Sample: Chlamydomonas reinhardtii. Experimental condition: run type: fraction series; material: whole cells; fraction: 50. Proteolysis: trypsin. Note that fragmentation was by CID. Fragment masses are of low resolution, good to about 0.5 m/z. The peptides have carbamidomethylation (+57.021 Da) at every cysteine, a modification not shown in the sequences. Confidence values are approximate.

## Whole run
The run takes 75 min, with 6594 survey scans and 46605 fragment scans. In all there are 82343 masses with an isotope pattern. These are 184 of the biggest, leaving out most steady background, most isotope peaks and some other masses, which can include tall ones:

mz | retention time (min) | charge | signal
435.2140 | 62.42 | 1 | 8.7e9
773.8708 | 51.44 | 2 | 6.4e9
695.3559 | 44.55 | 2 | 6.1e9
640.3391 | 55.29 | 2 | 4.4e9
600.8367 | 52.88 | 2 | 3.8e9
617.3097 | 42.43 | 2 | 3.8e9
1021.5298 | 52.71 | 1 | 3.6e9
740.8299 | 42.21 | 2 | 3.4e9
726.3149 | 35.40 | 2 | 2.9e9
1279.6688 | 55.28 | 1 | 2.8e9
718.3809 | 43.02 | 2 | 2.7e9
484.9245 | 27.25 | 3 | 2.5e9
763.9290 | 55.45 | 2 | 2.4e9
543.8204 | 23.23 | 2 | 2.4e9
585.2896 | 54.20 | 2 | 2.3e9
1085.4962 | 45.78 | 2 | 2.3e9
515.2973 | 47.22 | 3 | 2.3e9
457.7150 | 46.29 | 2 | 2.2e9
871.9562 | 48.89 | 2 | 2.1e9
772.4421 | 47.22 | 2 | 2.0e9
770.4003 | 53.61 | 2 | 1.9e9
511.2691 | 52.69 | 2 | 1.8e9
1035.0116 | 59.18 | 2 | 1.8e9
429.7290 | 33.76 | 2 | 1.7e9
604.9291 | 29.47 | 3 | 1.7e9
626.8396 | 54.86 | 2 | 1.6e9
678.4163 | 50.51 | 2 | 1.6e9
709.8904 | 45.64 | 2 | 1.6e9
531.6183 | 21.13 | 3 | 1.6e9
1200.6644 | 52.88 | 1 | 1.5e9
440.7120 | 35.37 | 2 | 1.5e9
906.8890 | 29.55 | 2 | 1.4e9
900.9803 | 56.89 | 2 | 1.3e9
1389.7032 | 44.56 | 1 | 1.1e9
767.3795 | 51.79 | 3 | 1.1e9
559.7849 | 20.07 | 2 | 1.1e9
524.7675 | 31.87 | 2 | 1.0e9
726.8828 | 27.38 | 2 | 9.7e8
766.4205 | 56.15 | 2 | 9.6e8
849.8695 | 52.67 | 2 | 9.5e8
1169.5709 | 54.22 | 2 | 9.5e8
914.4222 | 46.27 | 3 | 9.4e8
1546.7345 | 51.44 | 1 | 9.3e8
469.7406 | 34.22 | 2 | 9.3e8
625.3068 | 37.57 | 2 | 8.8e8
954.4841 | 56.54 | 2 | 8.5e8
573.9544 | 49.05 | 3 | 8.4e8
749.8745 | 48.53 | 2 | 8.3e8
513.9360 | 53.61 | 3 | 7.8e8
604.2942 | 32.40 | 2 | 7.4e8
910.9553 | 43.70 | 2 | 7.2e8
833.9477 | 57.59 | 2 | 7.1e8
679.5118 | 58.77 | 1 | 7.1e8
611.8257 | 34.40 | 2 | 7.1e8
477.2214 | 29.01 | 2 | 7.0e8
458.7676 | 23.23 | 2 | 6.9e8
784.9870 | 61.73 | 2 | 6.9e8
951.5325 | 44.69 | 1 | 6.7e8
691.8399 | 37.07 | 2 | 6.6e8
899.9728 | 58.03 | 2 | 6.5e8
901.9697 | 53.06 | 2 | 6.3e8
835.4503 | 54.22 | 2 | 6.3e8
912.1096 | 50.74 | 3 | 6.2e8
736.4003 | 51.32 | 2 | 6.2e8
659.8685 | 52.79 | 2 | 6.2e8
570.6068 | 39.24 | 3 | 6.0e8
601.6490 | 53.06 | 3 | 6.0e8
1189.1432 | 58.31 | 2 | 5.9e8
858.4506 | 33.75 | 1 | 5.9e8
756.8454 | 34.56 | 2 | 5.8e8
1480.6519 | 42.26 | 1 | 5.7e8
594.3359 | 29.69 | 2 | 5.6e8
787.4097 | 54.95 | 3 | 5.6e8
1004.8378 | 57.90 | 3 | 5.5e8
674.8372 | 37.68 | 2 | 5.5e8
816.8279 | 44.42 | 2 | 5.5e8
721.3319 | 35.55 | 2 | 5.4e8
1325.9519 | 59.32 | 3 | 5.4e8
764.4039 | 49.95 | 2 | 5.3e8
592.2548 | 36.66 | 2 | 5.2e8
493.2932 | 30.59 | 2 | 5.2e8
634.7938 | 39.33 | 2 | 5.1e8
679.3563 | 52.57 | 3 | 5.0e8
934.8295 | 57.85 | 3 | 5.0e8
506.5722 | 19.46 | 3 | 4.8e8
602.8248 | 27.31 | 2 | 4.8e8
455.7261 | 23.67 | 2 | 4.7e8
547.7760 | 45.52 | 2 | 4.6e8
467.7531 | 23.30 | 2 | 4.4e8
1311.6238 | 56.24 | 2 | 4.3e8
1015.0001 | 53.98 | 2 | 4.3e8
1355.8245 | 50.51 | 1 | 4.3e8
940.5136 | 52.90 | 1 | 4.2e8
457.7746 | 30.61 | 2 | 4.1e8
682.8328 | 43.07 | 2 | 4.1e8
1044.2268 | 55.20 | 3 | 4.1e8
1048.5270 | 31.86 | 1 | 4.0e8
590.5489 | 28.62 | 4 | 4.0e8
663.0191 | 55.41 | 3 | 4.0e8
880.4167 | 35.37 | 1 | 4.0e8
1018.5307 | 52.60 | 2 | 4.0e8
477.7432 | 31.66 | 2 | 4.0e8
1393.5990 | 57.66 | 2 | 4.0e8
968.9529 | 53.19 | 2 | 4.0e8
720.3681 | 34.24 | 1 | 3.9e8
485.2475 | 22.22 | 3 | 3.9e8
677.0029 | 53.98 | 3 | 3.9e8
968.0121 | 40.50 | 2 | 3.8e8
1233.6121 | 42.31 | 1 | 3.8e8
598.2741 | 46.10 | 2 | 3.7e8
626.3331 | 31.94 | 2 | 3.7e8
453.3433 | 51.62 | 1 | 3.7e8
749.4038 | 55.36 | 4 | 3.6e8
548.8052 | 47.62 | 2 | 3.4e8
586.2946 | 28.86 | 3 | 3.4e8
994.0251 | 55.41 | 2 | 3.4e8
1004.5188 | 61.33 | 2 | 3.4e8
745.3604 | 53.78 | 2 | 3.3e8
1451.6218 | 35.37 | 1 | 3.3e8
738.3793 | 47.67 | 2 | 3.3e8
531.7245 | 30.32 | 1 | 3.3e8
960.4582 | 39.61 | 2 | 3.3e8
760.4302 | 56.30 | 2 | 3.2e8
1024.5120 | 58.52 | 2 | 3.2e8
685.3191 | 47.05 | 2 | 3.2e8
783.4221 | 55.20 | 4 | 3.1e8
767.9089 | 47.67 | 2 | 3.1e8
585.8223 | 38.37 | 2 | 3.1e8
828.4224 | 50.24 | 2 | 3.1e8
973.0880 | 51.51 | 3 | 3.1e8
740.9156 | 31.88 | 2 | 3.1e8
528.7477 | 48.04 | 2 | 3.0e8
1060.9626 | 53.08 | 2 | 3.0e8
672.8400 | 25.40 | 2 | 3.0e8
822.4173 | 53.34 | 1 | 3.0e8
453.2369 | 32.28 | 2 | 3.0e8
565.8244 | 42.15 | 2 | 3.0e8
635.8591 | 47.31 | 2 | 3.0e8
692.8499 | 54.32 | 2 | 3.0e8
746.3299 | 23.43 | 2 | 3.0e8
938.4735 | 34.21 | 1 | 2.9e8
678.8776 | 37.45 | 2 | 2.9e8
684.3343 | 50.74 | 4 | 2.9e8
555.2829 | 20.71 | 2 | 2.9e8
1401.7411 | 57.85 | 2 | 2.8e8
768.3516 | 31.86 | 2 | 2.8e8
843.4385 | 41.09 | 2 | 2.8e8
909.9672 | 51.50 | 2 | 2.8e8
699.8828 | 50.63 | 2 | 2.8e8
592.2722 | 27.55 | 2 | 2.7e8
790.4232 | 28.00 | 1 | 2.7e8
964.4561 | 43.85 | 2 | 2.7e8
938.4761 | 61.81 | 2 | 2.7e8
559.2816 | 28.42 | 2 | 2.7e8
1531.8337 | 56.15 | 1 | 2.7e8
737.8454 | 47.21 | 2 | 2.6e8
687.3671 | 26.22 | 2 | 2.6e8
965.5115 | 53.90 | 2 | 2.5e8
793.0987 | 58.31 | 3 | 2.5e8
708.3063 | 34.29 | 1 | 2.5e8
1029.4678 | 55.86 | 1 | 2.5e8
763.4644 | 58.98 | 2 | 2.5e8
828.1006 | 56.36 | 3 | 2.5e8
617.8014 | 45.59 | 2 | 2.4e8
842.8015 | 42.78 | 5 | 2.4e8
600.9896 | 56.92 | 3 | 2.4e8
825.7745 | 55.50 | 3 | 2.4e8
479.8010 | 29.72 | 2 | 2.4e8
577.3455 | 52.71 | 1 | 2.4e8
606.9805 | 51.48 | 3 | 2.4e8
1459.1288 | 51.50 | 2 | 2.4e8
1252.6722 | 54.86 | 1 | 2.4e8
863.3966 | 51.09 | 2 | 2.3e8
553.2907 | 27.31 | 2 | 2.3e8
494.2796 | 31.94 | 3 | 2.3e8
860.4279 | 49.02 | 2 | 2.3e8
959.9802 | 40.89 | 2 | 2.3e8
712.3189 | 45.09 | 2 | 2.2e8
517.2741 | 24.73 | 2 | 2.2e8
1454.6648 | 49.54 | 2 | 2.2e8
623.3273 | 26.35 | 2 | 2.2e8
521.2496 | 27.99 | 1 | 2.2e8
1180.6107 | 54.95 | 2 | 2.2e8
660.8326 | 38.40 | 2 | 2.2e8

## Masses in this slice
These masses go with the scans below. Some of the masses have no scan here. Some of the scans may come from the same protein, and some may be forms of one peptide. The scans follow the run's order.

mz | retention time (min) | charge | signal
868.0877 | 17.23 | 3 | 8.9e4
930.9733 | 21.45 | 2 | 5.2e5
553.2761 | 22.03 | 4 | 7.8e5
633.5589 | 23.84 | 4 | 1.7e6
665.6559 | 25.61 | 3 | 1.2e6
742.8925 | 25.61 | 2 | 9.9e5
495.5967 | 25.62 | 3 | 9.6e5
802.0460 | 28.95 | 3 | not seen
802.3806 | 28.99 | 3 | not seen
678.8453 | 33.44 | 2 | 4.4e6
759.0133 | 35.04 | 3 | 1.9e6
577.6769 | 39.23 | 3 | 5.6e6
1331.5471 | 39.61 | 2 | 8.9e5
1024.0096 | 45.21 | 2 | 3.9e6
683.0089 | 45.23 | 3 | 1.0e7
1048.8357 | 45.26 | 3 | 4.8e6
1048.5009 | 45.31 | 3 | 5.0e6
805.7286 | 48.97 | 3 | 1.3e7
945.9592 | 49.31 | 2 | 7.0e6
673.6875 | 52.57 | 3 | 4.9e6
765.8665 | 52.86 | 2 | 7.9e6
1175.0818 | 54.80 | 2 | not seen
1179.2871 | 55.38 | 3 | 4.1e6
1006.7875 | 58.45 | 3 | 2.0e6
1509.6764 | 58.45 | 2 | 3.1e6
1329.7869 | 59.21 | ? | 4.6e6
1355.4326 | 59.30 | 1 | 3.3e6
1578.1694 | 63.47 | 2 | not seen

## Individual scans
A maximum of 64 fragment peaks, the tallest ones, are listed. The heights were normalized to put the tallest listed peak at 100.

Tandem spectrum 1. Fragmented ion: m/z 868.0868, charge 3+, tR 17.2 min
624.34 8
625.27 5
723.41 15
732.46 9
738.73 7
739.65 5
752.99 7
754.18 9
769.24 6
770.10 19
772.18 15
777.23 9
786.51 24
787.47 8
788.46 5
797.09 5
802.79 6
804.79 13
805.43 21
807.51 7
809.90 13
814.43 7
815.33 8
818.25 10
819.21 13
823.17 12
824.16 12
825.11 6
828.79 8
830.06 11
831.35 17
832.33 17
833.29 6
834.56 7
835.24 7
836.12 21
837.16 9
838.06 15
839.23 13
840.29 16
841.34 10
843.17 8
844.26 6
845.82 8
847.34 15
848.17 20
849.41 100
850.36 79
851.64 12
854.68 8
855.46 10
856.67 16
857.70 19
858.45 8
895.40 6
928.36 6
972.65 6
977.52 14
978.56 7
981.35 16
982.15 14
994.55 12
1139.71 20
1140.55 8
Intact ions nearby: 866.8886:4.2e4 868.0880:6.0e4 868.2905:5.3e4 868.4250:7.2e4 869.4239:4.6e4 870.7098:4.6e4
Assignment: QKQQQPQQPEQDPNAAPDTAPSAK - strong
Source protein: Midasin (CHLRE_03g161800v5, A0A2K3DWG3)
Peak labels: b12²⁺ (732.46), y8 (786.51), y8 13C (787.47), b14²⁺ (838.06), b7-NH3 (849.41), y9 (857.70), b8 (994.55), y12 (1139.71), y12 13C (1140.55)

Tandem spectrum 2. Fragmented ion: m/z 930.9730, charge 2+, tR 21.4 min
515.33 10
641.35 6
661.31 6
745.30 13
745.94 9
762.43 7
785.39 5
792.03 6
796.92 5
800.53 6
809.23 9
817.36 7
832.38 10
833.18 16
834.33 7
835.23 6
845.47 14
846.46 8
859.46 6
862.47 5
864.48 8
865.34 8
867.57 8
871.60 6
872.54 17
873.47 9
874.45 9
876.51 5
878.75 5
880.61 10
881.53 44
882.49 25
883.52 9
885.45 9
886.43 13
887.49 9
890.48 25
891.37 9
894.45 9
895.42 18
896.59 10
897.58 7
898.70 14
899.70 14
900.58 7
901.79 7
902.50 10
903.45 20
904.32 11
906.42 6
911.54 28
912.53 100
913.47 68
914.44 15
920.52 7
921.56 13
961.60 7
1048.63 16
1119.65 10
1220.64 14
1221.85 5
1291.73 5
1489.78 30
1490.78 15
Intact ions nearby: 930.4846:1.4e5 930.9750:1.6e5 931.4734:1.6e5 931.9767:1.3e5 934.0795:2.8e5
Assignment: TAAQPTATASAGATTSAVQR - very strong
Source protein: Uncharacterized protein (CHLRE_03g171850v5, A0A2K3DX49)
Peak labels: b7 (641.35), y6 (661.31), y16²⁺ or y7-NH3 (745.30), y7 (762.43), a9 (785.39), y17-H2O²⁺ (800.53), y19-H2O²⁺ (871.60), y9-H2O or a10 (872.54), y19²⁺ (880.61), y9 (890.48), y9 13C (891.37), y10 (961.60), y11 (1048.63), y12 (1119.65), y13 (1220.64), y14 (1291.73), y16 (1489.78), y16 13C (1490.78)

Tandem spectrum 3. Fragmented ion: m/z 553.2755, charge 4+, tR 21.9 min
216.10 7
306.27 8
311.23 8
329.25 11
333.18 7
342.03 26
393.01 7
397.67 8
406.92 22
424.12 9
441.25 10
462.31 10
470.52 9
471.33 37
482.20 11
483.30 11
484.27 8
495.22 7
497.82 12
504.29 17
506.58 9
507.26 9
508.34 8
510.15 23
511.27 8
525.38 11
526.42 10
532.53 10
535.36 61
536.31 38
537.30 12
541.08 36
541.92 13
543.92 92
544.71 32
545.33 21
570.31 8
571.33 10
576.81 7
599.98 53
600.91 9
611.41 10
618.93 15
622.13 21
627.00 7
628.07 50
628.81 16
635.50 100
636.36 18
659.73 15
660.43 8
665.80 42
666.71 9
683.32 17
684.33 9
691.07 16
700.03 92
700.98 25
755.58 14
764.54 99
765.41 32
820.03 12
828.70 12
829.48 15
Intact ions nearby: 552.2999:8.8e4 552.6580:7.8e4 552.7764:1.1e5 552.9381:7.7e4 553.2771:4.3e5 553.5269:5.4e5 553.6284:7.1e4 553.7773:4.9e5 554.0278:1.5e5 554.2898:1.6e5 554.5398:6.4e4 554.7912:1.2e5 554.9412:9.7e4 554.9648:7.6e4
Assignment: SKLPGAEEEAEEEEAPAAKPK - very strong
Source protein: Eukaryotic translation initiation factor 5B (CHLRE_02g078100v5, A0A2K3E0D8)
Peak labels: b2 (216.10), b3-H2O (311.23), b3 (329.25), b9²⁺ (471.33), b5 (483.30), y10²⁺ (535.36), b11²⁺ (571.33), y16³⁺ (576.81), y11²⁺ (599.98), y6 (611.41), y18³⁺ (628.07), y12²⁺ (635.50), y19³⁺ (665.80), b7 (683.32), b7 13C (684.33), y13²⁺ (700.03), y14²⁺ (764.54)

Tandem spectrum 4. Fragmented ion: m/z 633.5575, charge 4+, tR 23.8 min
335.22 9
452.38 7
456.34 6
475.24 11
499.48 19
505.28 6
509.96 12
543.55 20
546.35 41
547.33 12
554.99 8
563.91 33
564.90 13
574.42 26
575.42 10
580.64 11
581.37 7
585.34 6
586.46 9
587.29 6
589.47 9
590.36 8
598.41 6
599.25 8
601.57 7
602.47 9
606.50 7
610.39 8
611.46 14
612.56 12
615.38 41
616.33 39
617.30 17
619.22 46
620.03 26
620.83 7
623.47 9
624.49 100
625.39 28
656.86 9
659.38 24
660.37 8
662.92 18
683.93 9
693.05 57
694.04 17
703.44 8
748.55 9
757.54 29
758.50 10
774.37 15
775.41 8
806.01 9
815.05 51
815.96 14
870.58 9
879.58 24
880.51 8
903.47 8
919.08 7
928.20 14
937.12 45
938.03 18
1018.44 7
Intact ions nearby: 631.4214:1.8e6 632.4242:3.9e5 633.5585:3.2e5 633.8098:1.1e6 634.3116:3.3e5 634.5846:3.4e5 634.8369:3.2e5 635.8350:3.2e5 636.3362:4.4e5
Assignment: KAGFAALDEDEEEEEEPAKPAKK - strong
Source protein: Eukaryotic translation initiation factor 5B (CHLRE_02g078100v5, A0A2K3E0D8)
Peak labels: b9²⁺ (452.38), b5 (475.24), y9²⁺ or y13-H2O³⁺ (499.48), b10²⁺ (509.96), b6 (546.35), b6 13C (547.33), y10²⁺ (563.91), b11²⁺ (574.42), y6-H2O (624.49), y6-H2O 13C (625.39), b7 (659.38), b7 13C (660.37), y17³⁺ (662.92), y12²⁺ (693.05), b13²⁺ (703.44), y13²⁺ (757.54), b8 (774.37), b8 13C (775.41), y14²⁺ (815.05), y15²⁺ (879.58), b9 (903.47), y16²⁺ (937.12), b10 (1018.44)

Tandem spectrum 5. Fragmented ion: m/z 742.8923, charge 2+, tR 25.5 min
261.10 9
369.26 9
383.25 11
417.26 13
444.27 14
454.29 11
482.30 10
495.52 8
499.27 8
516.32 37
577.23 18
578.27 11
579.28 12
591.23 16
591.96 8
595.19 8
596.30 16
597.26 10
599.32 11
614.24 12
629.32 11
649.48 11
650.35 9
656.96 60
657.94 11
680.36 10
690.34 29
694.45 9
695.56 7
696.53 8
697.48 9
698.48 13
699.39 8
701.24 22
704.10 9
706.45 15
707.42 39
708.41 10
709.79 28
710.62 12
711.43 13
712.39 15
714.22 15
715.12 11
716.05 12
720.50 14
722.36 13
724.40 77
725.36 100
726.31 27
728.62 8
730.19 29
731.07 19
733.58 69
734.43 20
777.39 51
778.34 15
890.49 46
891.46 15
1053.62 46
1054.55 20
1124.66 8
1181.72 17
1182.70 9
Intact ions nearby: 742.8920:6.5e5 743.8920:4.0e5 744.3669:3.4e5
Assignment: ATMGAYISSQTVKK - very strong
Source protein: Proteasome subunit beta (CHLRE_10g461950v5, A8I1A7)
Peak labels: b6-H2O (577.23), b6 (595.19), y12²⁺ (656.96), a7 (680.36), y6 (690.34), y13²⁺ (707.42), precursor-H2O²⁺ (733.58), y7 (777.39), y7 13C (778.34), y8 (890.49), y8 13C (891.46), y9 (1053.62), y9 13C (1054.55), y10 (1124.66), y11 (1181.72), y11 13C (1182.70)

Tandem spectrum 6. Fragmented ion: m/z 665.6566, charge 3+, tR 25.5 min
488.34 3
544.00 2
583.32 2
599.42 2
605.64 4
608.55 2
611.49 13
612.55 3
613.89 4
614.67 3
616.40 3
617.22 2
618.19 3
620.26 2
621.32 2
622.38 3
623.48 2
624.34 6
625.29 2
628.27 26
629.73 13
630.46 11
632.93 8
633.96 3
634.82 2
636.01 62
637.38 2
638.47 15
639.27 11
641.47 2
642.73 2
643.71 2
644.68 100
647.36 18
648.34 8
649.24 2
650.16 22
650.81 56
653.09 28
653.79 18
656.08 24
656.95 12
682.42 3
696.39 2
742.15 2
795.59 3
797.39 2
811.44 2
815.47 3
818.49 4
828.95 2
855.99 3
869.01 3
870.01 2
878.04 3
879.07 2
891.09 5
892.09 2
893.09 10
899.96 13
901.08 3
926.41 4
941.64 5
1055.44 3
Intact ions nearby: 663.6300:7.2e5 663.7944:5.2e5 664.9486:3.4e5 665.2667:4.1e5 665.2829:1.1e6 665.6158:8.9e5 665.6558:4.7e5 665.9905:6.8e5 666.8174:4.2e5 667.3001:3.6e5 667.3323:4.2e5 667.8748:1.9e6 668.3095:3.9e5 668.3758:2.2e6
Assignment: LPGAEEEAEEEEAPAAKPK - strong
Source protein: Eukaryotic translation initiation factor 5B (CHLRE_02g078100v5, A0A2K3E0D8)
Peak labels: y6 (611.49), y6 13C (612.55), y18³⁺ (628.27), y7 (682.42), b8 (797.39), y8 (811.44), y17²⁺ (893.09), b9 (926.41), b10 (1055.44)

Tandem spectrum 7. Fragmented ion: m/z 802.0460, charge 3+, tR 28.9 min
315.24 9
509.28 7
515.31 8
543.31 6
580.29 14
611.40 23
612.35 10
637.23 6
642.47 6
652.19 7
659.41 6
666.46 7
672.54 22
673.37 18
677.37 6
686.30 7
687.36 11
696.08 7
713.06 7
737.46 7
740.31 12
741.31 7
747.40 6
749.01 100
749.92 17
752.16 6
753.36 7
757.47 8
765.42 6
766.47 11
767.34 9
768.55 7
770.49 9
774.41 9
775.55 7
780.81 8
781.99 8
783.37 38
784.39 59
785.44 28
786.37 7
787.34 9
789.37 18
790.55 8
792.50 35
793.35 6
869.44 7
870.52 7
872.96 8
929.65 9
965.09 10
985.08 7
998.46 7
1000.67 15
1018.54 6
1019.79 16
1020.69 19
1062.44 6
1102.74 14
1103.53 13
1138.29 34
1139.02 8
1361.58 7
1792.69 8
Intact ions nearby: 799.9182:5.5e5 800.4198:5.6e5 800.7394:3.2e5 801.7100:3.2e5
Assignment: KAGFAALDEDEEEEEEPAKPAK as its M+1 isotope - very strong
Source protein: Eukaryotic translation initiation factor 5B (CHLRE_02g078100v5, A0A2K3E0D8)
Peak labels: y3 (315.24), y6 (611.40), y6 13C (612.35), b7-NH3 (642.47), b7 (659.41), y7 (740.31), y7 13C (741.31), b8-NH3 (757.47), b8 (774.41), y8 (869.44), y15²⁺ (872.96), y16²⁺ (929.65), y17²⁺ (965.09), y9 (998.46), y18²⁺ (1000.67), b10 (1018.54), y20²⁺ (1102.74), y21²⁺ (1138.29), b16 (1792.69)

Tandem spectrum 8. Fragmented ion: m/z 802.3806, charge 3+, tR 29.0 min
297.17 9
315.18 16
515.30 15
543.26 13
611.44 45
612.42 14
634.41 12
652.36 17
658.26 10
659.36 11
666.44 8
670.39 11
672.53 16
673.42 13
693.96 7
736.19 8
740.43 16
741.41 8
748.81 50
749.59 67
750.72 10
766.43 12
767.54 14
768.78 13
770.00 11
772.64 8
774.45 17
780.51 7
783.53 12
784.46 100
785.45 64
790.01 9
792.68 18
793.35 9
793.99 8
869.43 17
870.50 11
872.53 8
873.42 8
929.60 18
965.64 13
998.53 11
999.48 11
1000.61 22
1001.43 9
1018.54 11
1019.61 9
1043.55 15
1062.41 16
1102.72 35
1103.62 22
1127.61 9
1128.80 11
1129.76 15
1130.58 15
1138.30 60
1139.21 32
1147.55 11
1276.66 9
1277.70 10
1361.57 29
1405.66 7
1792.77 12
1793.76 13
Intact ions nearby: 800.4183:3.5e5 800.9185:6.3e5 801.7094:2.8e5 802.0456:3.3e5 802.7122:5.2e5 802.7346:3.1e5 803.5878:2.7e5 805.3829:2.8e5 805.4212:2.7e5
Assignment: KAGFAALDEDEEEEEEPAKPAK as its M+2 isotope - very strong
Source protein: Eukaryotic translation initiation factor 5B (CHLRE_02g078100v5, A0A2K3E0D8)
Peak labels: y3-H2O (297.17), y3 (315.18), y6 (611.44), y6 13C (612.42), b7 (659.36), y7 (740.43), y7 13C (741.41), b8 (774.45), y8 (869.43), y8 13C (870.50), y16²⁺ (929.60), y9 (998.53), y18²⁺ (1000.61), b10 (1018.54), b10 13C (1019.61), y20²⁺ (1102.72), y10 (1127.61), y21²⁺ (1138.30), b11 (1147.55), b12 (1276.66), b13 (1405.66), b16 (1792.77), b16 13C (1793.76)

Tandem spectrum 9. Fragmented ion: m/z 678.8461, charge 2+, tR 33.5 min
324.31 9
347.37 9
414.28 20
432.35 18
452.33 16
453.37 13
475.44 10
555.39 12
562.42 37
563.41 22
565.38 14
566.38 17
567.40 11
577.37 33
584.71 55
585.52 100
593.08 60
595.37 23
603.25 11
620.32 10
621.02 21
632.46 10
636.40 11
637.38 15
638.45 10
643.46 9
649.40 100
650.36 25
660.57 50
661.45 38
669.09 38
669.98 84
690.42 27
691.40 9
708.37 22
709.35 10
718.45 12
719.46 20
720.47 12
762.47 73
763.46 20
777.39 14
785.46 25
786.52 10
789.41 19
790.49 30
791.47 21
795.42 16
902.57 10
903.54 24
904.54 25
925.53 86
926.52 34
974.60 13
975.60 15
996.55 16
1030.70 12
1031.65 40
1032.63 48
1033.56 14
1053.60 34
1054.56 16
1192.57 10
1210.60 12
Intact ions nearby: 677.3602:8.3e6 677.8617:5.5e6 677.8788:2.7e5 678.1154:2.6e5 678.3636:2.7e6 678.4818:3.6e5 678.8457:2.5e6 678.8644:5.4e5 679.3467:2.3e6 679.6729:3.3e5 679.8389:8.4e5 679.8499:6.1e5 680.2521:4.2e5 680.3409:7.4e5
Relative to scan 5, this peptide measures about 128.09 Da lighter. Recurring here: that scan's b6. Shifted by that mass: that scan's y6 to 562.42 (y5 here), y7 to 649.40 (y6 here), y8 to 762.47 (y7 here), y9 to 925.53 (y8 here), y10 to 996.55 (y9 here).
Assignment: ATMGAYISSQTVK - very strong
Source protein: Proteasome subunit beta (CHLRE_10g461950v5, A8I1A7)
Peak labels: y3 (347.37), b5-H2O (414.28), b5 (432.35), y4 (475.44), y5 (562.42), y11²⁺ (593.08), b6 (595.37), y12²⁺ (643.46), y6 (649.40), y6 13C (650.36), precursor-H2O²⁺ (669.98), b7-H2O (690.42), b7-H2O 13C (691.40), b7 (708.37), b7 13C (709.35), y7 (762.47), y7 13C (763.46), b8-H2O (777.39), b8 (795.42), y8 (925.53), y8 13C (926.52), y9 (996.55), y10 (1053.60), y10 13C (1054.56), b12-H2O (1192.57), b12 (1210.60)

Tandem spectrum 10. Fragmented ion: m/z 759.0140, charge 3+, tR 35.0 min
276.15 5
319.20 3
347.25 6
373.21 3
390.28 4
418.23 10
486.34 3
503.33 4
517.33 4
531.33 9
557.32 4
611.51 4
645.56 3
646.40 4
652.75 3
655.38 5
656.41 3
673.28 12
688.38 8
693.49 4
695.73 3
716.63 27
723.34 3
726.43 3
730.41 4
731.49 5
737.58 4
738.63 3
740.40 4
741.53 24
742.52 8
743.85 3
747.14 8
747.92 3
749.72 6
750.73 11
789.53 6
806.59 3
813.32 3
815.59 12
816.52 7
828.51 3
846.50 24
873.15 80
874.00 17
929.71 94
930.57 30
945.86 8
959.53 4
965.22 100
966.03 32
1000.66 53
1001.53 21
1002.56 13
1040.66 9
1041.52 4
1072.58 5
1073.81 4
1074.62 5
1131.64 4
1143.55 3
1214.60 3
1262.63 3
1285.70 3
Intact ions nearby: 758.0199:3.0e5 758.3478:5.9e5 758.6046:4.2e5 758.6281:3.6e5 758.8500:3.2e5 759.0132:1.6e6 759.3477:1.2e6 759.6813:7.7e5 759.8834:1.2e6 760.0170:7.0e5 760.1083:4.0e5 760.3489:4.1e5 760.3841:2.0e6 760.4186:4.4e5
Assignment: AGFAALDEDEEEEEEPAKPAK - very strong
Source protein: Eukaryotic translation initiation factor 5B (CHLRE_02g078100v5, A0A2K3E0D8)
Peak labels: b3 (276.15), b4 (347.25), b5 (418.23), b6 (531.33), y6 (611.51), b7 (646.40), y12²⁺ (693.49), y19³⁺ (716.63), y7 (740.40), y13²⁺ (750.73), y14²⁺ (815.59), y15²⁺ (873.15), y16²⁺ (929.71), y17²⁺ (965.22), y18²⁺ (1000.66)

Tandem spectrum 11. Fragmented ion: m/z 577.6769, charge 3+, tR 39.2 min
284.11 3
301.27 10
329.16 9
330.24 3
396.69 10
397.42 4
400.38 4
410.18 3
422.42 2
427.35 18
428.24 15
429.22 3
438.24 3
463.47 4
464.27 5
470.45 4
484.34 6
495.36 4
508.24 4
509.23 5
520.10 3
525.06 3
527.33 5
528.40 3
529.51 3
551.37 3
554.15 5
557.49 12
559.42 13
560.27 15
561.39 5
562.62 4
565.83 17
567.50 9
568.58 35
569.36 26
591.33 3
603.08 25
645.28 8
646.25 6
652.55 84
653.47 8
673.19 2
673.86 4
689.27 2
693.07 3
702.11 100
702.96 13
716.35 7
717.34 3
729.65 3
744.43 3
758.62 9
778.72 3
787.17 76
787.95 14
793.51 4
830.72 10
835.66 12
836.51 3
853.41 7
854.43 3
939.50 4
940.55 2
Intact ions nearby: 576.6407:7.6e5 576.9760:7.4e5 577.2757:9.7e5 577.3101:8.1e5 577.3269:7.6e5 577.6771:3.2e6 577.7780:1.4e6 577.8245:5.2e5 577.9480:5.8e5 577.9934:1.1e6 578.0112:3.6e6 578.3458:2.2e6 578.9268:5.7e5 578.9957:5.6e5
Assignment: ASGLVVAEVLSVKPHPK - very strong
Source protein: Eukaryotic translation initiation factor 5B (CHLRE_02g078100v5, A0A2K3E0D8)
Peak labels: a4 (301.27), b4 (329.16), b6 (527.33), y10²⁺ (567.50), y11²⁺ (603.08), y12²⁺ (652.55), y13²⁺ (702.11), y14²⁺ (758.62), y15²⁺ (787.17), y16²⁺ (830.72), b10 (939.50), b10 13C (940.55)

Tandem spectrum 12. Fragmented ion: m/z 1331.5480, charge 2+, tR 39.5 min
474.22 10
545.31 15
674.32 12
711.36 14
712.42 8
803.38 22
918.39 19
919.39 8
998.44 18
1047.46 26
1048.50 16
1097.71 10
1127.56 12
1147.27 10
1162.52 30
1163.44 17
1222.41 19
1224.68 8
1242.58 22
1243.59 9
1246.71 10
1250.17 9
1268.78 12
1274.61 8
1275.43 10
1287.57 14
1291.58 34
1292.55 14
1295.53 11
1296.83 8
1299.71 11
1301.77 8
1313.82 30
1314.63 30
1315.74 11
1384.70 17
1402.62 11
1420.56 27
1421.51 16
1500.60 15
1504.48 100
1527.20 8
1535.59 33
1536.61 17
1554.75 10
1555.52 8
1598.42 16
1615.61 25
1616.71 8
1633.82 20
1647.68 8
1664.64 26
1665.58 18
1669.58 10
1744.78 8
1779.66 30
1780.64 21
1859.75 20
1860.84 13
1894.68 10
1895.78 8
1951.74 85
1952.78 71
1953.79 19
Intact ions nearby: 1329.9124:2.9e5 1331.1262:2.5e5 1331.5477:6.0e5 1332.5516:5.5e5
Assignment: LGAGAVLEGDDEDEEDEDEEAGGNAR - very strong
Source protein: Uncharacterized protein (CHLRE_03g171850v5, A0A2K3DX49)
Peak labels: y5 (474.22), y6 (545.31), y7 (674.32), b8 (711.36), b8 13C (712.42), y8 (803.38), y9 (918.39), y9 13C (919.39), b11 (998.44), y10 (1047.46), y10 13C (1048.50), y20²⁺ (1097.71), b12 (1127.56), y11 (1162.52), y11 13C (1163.44), b13-H2O (1224.68), b13 (1242.58), b13 13C (1243.59), y24²⁺ (1246.71), y12 (1291.58), y12 13C (1292.55), y13-H2O (1402.62), y13 (1420.56), y13 13C (1421.51), b15 (1500.60), y14 (1535.59), y14 13C (1536.61), b16 (1615.61), b16 13C (1616.71), y15-NH3 (1647.68), y15 (1664.64), y15 13C (1665.58), b17 (1744.78), y16 (1779.66), y16 13C (1780.64), b18 (1859.75), b18 13C (1860.84), y17 (1894.68), y17 13C (1895.78), y18 (1951.74), y18 13C (1952.78)

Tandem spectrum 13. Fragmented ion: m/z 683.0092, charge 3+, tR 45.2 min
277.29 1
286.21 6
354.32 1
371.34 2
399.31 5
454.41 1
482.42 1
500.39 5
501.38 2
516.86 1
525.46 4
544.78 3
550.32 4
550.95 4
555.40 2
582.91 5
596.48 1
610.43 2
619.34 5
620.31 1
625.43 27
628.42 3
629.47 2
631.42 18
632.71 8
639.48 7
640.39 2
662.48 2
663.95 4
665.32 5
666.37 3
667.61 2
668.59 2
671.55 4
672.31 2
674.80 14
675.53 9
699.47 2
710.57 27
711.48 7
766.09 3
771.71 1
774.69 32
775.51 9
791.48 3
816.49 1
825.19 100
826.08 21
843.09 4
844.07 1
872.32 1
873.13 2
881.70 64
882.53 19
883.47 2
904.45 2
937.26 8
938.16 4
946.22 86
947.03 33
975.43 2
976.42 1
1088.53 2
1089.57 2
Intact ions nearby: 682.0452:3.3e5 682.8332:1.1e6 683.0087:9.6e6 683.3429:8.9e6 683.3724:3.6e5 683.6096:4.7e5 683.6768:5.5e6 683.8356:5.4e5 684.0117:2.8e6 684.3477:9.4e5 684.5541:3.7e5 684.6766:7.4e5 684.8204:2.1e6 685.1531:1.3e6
Assignment: GVEITQAALDLGAEECSKR - very strong
Source protein: CR084 protein (CHLRE_10g458550v5, Q84X70)
Peak labels: b4 (399.31), b5 (500.39), b5 13C (501.38), y9²⁺ (525.46), y4 (550.32), y10²⁺ (582.91), b6 (628.42), b6 13C (629.47), y17³⁺ (631.42), y11²⁺ (639.48), y12²⁺ (674.80), y13²⁺ (710.57), y14²⁺ (774.69), y6-NH3 (791.48), y15²⁺ (825.19), y16²⁺ (881.70), b18²⁺ or y17-H2O²⁺ (937.26), y17²⁺ (946.22)

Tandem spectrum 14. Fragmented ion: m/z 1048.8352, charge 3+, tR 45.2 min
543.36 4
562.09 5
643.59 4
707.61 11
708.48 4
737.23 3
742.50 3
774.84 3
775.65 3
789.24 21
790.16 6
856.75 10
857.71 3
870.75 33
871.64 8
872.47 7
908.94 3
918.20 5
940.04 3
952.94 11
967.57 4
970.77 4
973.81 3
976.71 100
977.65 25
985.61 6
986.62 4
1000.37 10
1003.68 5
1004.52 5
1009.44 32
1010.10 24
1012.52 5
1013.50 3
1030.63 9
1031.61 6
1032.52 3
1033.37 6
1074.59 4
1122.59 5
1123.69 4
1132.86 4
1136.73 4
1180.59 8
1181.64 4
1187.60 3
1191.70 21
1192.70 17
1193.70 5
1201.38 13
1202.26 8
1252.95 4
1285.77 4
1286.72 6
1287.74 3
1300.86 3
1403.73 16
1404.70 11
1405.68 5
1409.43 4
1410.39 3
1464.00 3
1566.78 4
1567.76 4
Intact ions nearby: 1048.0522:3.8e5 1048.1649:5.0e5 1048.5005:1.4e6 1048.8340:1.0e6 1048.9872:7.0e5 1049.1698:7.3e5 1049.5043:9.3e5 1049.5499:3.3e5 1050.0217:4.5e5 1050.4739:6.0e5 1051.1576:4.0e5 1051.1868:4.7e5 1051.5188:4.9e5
Assignment: VRGDDISELHYQYYPDPSQHPATANAVV as its M+2 isotope - strong
Source protein: Proteasome subunit beta (CHLRE_10g461950v5, A8I1A7)
Peak labels: b5 (543.36), b12²⁺ (707.61), y8 (742.50), b13²⁺ (789.24), y16-H2O²⁺ (856.75), b14²⁺ (870.75), b25³⁺ (952.94), b16²⁺ (976.71), b9 (985.61), b9 13C (986.62), b27³⁺ (1009.44), b10 (1122.59), b10 13C (1123.69), y12 (1191.70), y12 13C (1192.70), b20²⁺ (1201.38), b11 (1285.77), y23²⁺ (1300.86), y14 (1403.73), y14 13C (1404.70), y15 (1566.78), y15 13C (1567.76)

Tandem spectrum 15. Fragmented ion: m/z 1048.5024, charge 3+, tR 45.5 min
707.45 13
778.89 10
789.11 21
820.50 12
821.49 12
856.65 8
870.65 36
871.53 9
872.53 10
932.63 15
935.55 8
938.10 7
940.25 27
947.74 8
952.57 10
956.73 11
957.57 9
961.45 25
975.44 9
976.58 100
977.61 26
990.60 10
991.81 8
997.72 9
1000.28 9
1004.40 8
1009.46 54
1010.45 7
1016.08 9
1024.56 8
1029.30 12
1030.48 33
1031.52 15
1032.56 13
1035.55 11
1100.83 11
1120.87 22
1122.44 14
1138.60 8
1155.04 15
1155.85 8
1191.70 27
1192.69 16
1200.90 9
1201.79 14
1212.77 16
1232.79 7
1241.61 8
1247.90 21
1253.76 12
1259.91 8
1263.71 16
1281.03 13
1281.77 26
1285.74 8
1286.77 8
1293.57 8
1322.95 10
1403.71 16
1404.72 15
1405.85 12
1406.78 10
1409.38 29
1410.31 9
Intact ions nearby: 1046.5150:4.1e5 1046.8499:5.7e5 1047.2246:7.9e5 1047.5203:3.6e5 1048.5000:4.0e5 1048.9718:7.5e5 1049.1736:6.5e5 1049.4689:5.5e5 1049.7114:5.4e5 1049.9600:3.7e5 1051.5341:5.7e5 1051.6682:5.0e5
Assignment: VRGDDISELHYQYYPDPSQHPATANAVV as its M+1 isotope - moderate
Source protein: Proteasome subunit beta (CHLRE_10g461950v5, A8I1A7), if the peptide is right
Peak labels: b12²⁺ (707.45), b13²⁺ (789.11), b14²⁺ (870.65), b8 (872.53), b16²⁺ (976.58), b27³⁺ (1009.46), b10 (1122.44), y12 (1191.70), y12 13C (1192.69), y21²⁺ or b20²⁺ (1200.90), y14 (1403.71), y14 13C (1404.72)

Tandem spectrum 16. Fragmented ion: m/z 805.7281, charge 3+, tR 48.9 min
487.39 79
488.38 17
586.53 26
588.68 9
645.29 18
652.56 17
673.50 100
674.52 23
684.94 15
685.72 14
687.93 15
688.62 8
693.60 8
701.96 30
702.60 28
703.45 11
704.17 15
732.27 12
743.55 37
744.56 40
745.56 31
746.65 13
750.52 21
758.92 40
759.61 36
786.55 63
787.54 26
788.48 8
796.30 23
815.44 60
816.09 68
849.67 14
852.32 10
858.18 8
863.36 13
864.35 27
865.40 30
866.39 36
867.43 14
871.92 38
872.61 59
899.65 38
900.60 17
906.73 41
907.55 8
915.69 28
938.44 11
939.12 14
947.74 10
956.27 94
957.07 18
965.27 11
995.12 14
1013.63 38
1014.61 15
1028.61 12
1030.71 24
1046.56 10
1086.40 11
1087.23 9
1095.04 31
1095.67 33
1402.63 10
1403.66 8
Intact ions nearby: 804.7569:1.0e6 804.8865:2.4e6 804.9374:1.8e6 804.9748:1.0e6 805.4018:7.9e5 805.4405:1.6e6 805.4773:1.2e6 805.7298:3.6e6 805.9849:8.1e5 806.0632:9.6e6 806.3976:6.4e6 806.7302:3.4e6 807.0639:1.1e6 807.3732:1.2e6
Assignment: no confident match

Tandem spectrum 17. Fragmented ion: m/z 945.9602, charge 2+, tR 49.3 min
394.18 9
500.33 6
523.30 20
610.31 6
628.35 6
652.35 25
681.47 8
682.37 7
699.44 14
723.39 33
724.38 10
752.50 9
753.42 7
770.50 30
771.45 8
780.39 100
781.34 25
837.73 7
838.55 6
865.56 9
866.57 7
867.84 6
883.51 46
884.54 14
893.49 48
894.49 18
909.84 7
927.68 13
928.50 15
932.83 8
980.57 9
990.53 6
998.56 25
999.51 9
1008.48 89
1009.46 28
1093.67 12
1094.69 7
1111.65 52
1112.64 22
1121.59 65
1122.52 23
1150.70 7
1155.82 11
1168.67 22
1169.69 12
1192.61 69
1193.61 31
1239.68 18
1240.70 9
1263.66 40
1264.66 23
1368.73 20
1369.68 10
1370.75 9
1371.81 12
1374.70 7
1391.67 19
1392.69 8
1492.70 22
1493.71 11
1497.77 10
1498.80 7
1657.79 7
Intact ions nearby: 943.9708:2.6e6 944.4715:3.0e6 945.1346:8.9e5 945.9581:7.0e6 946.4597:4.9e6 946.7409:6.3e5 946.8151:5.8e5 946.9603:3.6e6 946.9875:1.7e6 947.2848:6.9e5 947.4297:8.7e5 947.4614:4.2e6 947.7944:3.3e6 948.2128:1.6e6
Against scan 13, this peptide measures about 156.10 Da lighter. Recurring here: scan 13's b5 and b6. Moved by the same mass, divided by the ion's charge: scan 13's y4 to 394.18 (y3 here), y17²⁺ to 867.84 (y16²⁺ here).
Assignment: GVEITQAALDLGAEECSK - very strong
Source protein: CR084 protein (CHLRE_10g458550v5, Q84X70)
Peak labels: y3 (394.18), b5 (500.33), y4 (523.30), b6-H2O (610.31), b6 (628.35), y5 (652.35), b7-H2O (681.47), b7 (699.44), y6 (723.39), y6 13C (724.38), b8-H2O (752.50), b8 (770.50), b8 13C (771.45), y7 (780.39), y7 13C (781.34), b9-H2O (865.56), y16²⁺ (867.84), b9 (883.51), b9 13C (884.54), y8 (893.49), y8 13C (894.49), b10-H2O (980.57), y9-H2O (990.53), b10 (998.56), b10 13C (999.51), y9 (1008.48), y9 13C (1009.46), b11-H2O (1093.67), b11 (1111.65), b11 13C (1112.64), y10 (1121.59), y10 13C (1122.52), b12-H2O (1150.70), b12 (1168.67), b12 13C (1169.69), y11 (1192.61), y11 13C (1193.61), b13 (1239.68), b13 13C (1240.70), y12 (1263.66), y12 13C (1264.66), b14 (1368.73), b14 13C (1369.68), y13-NH3 (1374.70), y13 (1391.67), y13 13C (1392.69), y14 (1492.70), y14 13C (1493.71), b15 (1497.77), b15 13C (1498.80), b16 (1657.79)

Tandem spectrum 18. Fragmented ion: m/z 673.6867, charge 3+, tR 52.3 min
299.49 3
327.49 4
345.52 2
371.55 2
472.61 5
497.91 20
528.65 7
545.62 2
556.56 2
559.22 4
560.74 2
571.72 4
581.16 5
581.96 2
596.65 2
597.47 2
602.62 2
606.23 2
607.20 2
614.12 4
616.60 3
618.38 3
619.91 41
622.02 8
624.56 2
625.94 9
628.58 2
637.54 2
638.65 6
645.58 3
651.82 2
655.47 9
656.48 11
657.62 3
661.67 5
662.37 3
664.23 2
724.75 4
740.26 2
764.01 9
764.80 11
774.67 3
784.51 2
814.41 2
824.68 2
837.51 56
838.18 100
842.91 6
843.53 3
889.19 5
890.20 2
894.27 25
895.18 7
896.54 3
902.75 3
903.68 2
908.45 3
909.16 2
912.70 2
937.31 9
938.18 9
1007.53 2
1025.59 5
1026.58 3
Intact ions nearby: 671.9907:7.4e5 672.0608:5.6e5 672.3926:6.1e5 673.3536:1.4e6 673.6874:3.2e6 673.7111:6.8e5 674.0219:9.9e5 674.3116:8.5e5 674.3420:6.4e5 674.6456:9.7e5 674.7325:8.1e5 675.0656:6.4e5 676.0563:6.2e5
Assignment: not identified

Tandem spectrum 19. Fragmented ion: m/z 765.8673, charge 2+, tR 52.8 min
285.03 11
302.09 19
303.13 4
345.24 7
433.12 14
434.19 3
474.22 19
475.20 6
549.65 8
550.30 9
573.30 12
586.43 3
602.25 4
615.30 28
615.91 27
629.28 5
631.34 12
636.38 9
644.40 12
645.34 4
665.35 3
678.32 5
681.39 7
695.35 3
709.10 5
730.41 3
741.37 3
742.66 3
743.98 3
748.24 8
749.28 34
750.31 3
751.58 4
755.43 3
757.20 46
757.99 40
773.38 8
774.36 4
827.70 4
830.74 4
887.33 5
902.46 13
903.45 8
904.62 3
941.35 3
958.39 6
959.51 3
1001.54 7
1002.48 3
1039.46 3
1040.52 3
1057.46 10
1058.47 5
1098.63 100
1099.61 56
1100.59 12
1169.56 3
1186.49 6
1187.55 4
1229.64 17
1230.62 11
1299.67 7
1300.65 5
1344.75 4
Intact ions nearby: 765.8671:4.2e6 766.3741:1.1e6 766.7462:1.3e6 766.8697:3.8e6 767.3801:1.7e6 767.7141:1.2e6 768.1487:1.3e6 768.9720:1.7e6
Assignment: WDMPVEEAVELGR - very strong
Source protein: Proteasome subunit beta (CHLRE_10g461950v5, A8I1A7)
Peak labels: b2-NH3 (285.03), b2 (302.09), y3 (345.24), b3 (433.12), b3 13C (434.19), y4 (474.22), y4 13C (475.20), y5 (573.30), y11²⁺ (615.30), b5 (629.28), y6 (644.40), y6 13C (645.34), y7-H2O (755.43), precursor-H2O²⁺ (757.20), y7 (773.38), y7 13C (774.36), b7 (887.33), y8 (902.46), y8 13C (903.45), b8 (958.39), b8 13C (959.51), y9 (1001.54), y9 13C (1002.48), b9-H2O (1039.46), b9 (1057.46), b9 13C (1058.47), y10 (1098.63), y10 13C (1099.61), b10 (1186.49), b10 13C (1187.55), y11 (1229.64), y11 13C (1230.62), b11 (1299.67), b11 13C (1300.65), y12 (1344.75)

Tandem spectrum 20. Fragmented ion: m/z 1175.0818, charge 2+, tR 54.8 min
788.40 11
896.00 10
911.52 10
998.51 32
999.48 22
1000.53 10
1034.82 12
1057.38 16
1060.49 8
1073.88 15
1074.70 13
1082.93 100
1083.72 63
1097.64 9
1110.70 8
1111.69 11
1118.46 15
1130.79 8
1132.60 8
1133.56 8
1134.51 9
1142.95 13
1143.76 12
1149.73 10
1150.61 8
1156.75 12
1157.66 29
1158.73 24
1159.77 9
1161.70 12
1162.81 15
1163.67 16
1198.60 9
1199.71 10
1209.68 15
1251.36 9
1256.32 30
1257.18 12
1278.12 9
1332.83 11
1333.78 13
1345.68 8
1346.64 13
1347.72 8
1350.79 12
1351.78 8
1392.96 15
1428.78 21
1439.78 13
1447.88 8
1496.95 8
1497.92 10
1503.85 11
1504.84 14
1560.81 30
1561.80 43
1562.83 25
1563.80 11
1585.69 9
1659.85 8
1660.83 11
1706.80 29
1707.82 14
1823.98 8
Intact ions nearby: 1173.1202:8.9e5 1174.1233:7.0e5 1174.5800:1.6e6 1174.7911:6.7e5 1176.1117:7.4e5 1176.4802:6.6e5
Assignment: unknown

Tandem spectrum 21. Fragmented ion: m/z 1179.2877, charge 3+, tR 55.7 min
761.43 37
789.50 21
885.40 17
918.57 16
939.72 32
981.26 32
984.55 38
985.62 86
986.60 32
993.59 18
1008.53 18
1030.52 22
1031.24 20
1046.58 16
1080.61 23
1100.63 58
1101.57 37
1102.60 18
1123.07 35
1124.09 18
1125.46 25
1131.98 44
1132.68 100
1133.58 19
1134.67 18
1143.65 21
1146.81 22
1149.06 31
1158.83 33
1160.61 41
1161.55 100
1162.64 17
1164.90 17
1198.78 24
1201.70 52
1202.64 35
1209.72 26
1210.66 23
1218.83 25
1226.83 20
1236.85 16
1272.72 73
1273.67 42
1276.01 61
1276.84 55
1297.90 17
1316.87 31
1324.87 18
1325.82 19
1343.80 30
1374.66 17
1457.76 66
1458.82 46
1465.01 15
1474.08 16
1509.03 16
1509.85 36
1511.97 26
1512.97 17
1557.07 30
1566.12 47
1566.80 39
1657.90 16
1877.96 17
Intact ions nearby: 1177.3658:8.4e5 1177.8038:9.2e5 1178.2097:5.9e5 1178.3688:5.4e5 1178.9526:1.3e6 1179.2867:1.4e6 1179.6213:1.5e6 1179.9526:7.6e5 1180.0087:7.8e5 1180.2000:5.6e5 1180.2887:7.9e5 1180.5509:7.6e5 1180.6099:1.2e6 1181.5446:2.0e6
Assignment: unidentified

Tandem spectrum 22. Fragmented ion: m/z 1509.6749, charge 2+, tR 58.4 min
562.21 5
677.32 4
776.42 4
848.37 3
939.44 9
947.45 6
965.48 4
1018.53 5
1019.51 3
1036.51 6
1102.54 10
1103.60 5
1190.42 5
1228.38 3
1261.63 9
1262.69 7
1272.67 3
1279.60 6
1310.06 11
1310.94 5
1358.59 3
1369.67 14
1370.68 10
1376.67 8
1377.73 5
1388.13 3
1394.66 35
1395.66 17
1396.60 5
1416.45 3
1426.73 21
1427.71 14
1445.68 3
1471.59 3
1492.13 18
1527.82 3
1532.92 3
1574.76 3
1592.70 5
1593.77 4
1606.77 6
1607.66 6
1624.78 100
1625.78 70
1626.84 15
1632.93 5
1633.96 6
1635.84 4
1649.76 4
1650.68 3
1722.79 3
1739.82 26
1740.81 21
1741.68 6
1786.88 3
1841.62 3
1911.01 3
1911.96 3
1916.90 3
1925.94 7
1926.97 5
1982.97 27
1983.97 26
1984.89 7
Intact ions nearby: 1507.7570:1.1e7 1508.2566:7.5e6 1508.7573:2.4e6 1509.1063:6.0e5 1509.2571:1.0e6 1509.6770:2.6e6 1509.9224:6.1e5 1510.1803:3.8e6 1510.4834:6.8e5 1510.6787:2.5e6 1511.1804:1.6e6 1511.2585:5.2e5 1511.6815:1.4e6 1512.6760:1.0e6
Assignment: GMGLSMGTMVAGWDPTGPGLYYVDSDGQR - very strong
Source protein: Proteasome subunit beta (CHLRE_10g461950v5, A8I1A7)
Peak labels: y5 (562.21), y6 (677.32), y7 (776.42), b9-H2O (848.37), y8 (939.44), b10-H2O (947.45), b10 (965.48), b11-H2O (1018.53), b11 (1036.51), y9 (1102.54), y9 13C (1103.60), b13-H2O (1261.63), b13-H2O 13C (1262.69), y11 (1272.67), b13 (1279.60), y12 (1369.67), y12 13C (1370.68), b14-H2O (1376.67), b14-H2O 13C (1377.73), b14 (1394.66), b14 13C (1395.66), y13 (1426.73), y13 13C (1427.71), y14 (1527.82), b16-H2O (1574.76), b16 (1592.70), b16 13C (1593.77), y15-H2O (1606.77), y15-H2O 13C (1607.66), y15 (1624.78), y15 13C (1625.78), b17 (1649.76), b17 13C (1650.68), y16-NH3 (1722.79), y16 (1739.82), y16 13C (1740.81), b20 (1916.90), y17 (1925.94), y17 13C (1926.97), y18 (1982.97), y18 13C (1983.97)

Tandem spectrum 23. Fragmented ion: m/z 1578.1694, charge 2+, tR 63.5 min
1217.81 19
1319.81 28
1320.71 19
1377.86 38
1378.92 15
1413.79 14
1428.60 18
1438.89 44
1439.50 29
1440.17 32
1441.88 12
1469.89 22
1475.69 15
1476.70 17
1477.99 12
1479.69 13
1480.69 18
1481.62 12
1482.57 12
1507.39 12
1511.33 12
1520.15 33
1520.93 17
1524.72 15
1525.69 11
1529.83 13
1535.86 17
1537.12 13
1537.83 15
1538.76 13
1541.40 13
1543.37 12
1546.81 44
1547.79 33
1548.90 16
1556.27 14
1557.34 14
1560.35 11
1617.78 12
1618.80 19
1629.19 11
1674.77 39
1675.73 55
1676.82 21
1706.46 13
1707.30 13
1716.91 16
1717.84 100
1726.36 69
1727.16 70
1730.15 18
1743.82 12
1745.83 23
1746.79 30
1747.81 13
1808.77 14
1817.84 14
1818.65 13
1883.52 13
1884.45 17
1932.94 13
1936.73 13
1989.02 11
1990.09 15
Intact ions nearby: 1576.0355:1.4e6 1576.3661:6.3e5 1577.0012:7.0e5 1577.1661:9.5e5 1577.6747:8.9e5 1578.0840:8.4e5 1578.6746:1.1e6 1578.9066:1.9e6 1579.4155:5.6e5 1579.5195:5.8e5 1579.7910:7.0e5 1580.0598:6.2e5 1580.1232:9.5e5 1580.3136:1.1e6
Assignment: DMDSLFAALEEDAAGAAEEEAEGEEEEAPK as its M+2 isotope - weak
Source protein: Eukaryotic translation initiation factor 5B (CHLRE_02g078100v5, A0A2K3E0D8), if the peptide is right
Peak labels: y11 (1217.81), y13 (1475.69), b14 (1479.69), y29²⁺ (1520.15), y14 (1546.81), y14 13C (1547.79), y15 (1617.78), y16 (1674.77), y17 (1745.83), y17 13C (1746.79), b19 (1936.73)

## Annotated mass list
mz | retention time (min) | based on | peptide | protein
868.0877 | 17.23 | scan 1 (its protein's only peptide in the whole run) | QKQQQPQQPEQDPNAAPDTAPSAK | Midasin (A0A2K3DWG3) (rests on one peptide)
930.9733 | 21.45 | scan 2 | TAAQPTATASAGATTSAVQR | Uncharacterized protein (A0A2K3DX49)
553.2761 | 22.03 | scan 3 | SKLPGAEEEAEEEEAPAAKPK | Eukaryotic translation initiation factor 5B (A0A2K3E0D8)
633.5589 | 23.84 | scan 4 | KAGFAALDEDEEEEEEPAKPAKK | Eukaryotic translation initiation factor 5B (A0A2K3E0D8)
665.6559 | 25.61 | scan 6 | LPGAEEEAEEEEAPAAKPK | Eukaryotic translation initiation factor 5B (A0A2K3E0D8)
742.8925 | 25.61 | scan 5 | ATMGAYISSQTVKK | Proteasome subunit beta (A8I1A7)
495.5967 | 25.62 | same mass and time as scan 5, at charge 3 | ATMGAYISSQTVKK | Proteasome subunit beta (A8I1A7)
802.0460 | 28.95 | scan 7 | KAGFAALDEDEEEEEEPAKPAK as its M+1 isotope | Eukaryotic translation initiation factor 5B (A0A2K3E0D8)
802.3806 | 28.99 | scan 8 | KAGFAALDEDEEEEEEPAKPAK as its M+2 isotope | Eukaryotic translation initiation factor 5B (A0A2K3E0D8)
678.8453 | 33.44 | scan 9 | ATMGAYISSQTVK | Proteasome subunit beta (A8I1A7)
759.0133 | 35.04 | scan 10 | AGFAALDEDEEEEEEPAKPAK | Eukaryotic translation initiation factor 5B (A0A2K3E0D8)
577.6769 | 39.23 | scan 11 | ASGLVVAEVLSVKPHPK | Eukaryotic translation initiation factor 5B (A0A2K3E0D8)
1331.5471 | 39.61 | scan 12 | LGAGAVLEGDDEDEEDEDEEAGGNAR | Uncharacterized protein (A0A2K3DX49)
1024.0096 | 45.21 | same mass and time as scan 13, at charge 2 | GVEITQAALDLGAEECSKR | CR084 protein (Q84X70)
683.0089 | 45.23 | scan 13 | GVEITQAALDLGAEECSKR | CR084 protein (Q84X70)
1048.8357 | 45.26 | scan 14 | VRGDDISELHYQYYPDPSQHPATANAVV as its M+2 isotope | Proteasome subunit beta (A8I1A7)
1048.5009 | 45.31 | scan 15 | VRGDDISELHYQYYPDPSQHPATANAVV as its M+1 isotope (uncertain) | Proteasome subunit beta (A8I1A7), if the peptide is right
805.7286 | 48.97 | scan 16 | unknown | -
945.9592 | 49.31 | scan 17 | GVEITQAALDLGAEECSK | CR084 protein (Q84X70)
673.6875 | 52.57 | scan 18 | unknown | -
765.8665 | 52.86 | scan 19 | WDMPVEEAVELGR | Proteasome subunit beta (A8I1A7)
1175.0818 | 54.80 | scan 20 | unknown | -
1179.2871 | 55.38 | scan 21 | unknown | -
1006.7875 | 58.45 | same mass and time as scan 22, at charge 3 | GMGLSMGTMVAGWDPTGPGLYYVDSDGQR | Proteasome subunit beta (A8I1A7)
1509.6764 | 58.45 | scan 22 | GMGLSMGTMVAGWDPTGPGLYYVDSDGQR | Proteasome subunit beta (A8I1A7)
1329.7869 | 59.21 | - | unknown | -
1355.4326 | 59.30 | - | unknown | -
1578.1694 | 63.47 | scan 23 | DMDSLFAALEEDAAGAAEEEAEGEEEEAPK as its M+2 isotope (only a guess) | Eukaryotic translation initiation factor 5B (A0A2K3E0D8), if the peptide is right

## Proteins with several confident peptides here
- Scans 2 and 12: 2 peptides of Uncharacterized protein (CHLRE_03g171850v5, A0A2K3DX49). These scans cover residues 2177-2202 and 2411-2430 of its 3323 residues.
- Scans 3, 4, 6, 7, 8, 10 and 11: 6 peptides of Eukaryotic translation initiation factor 5B (CHLRE_02g078100v5, A0A2K3E0D8). These scans cover residues 137-176 and 276-296 of its 1659 residues. Scan 23 may belong here too.
- Scans 5, 9, 14, 19 and 22: 5 peptides of Proteasome subunit beta (CHLRE_10g461950v5, A8I1A7). These scans cover residues 79-92, 151-179, 204-216 and 246-273 of its 273 residues. Scan 15 may belong here too.
- Scans 13 and 17: 2 peptides of CR084 protein (CHLRE_10g458550v5, Q84X70). These scans cover residues 102-120 of its 157 residues.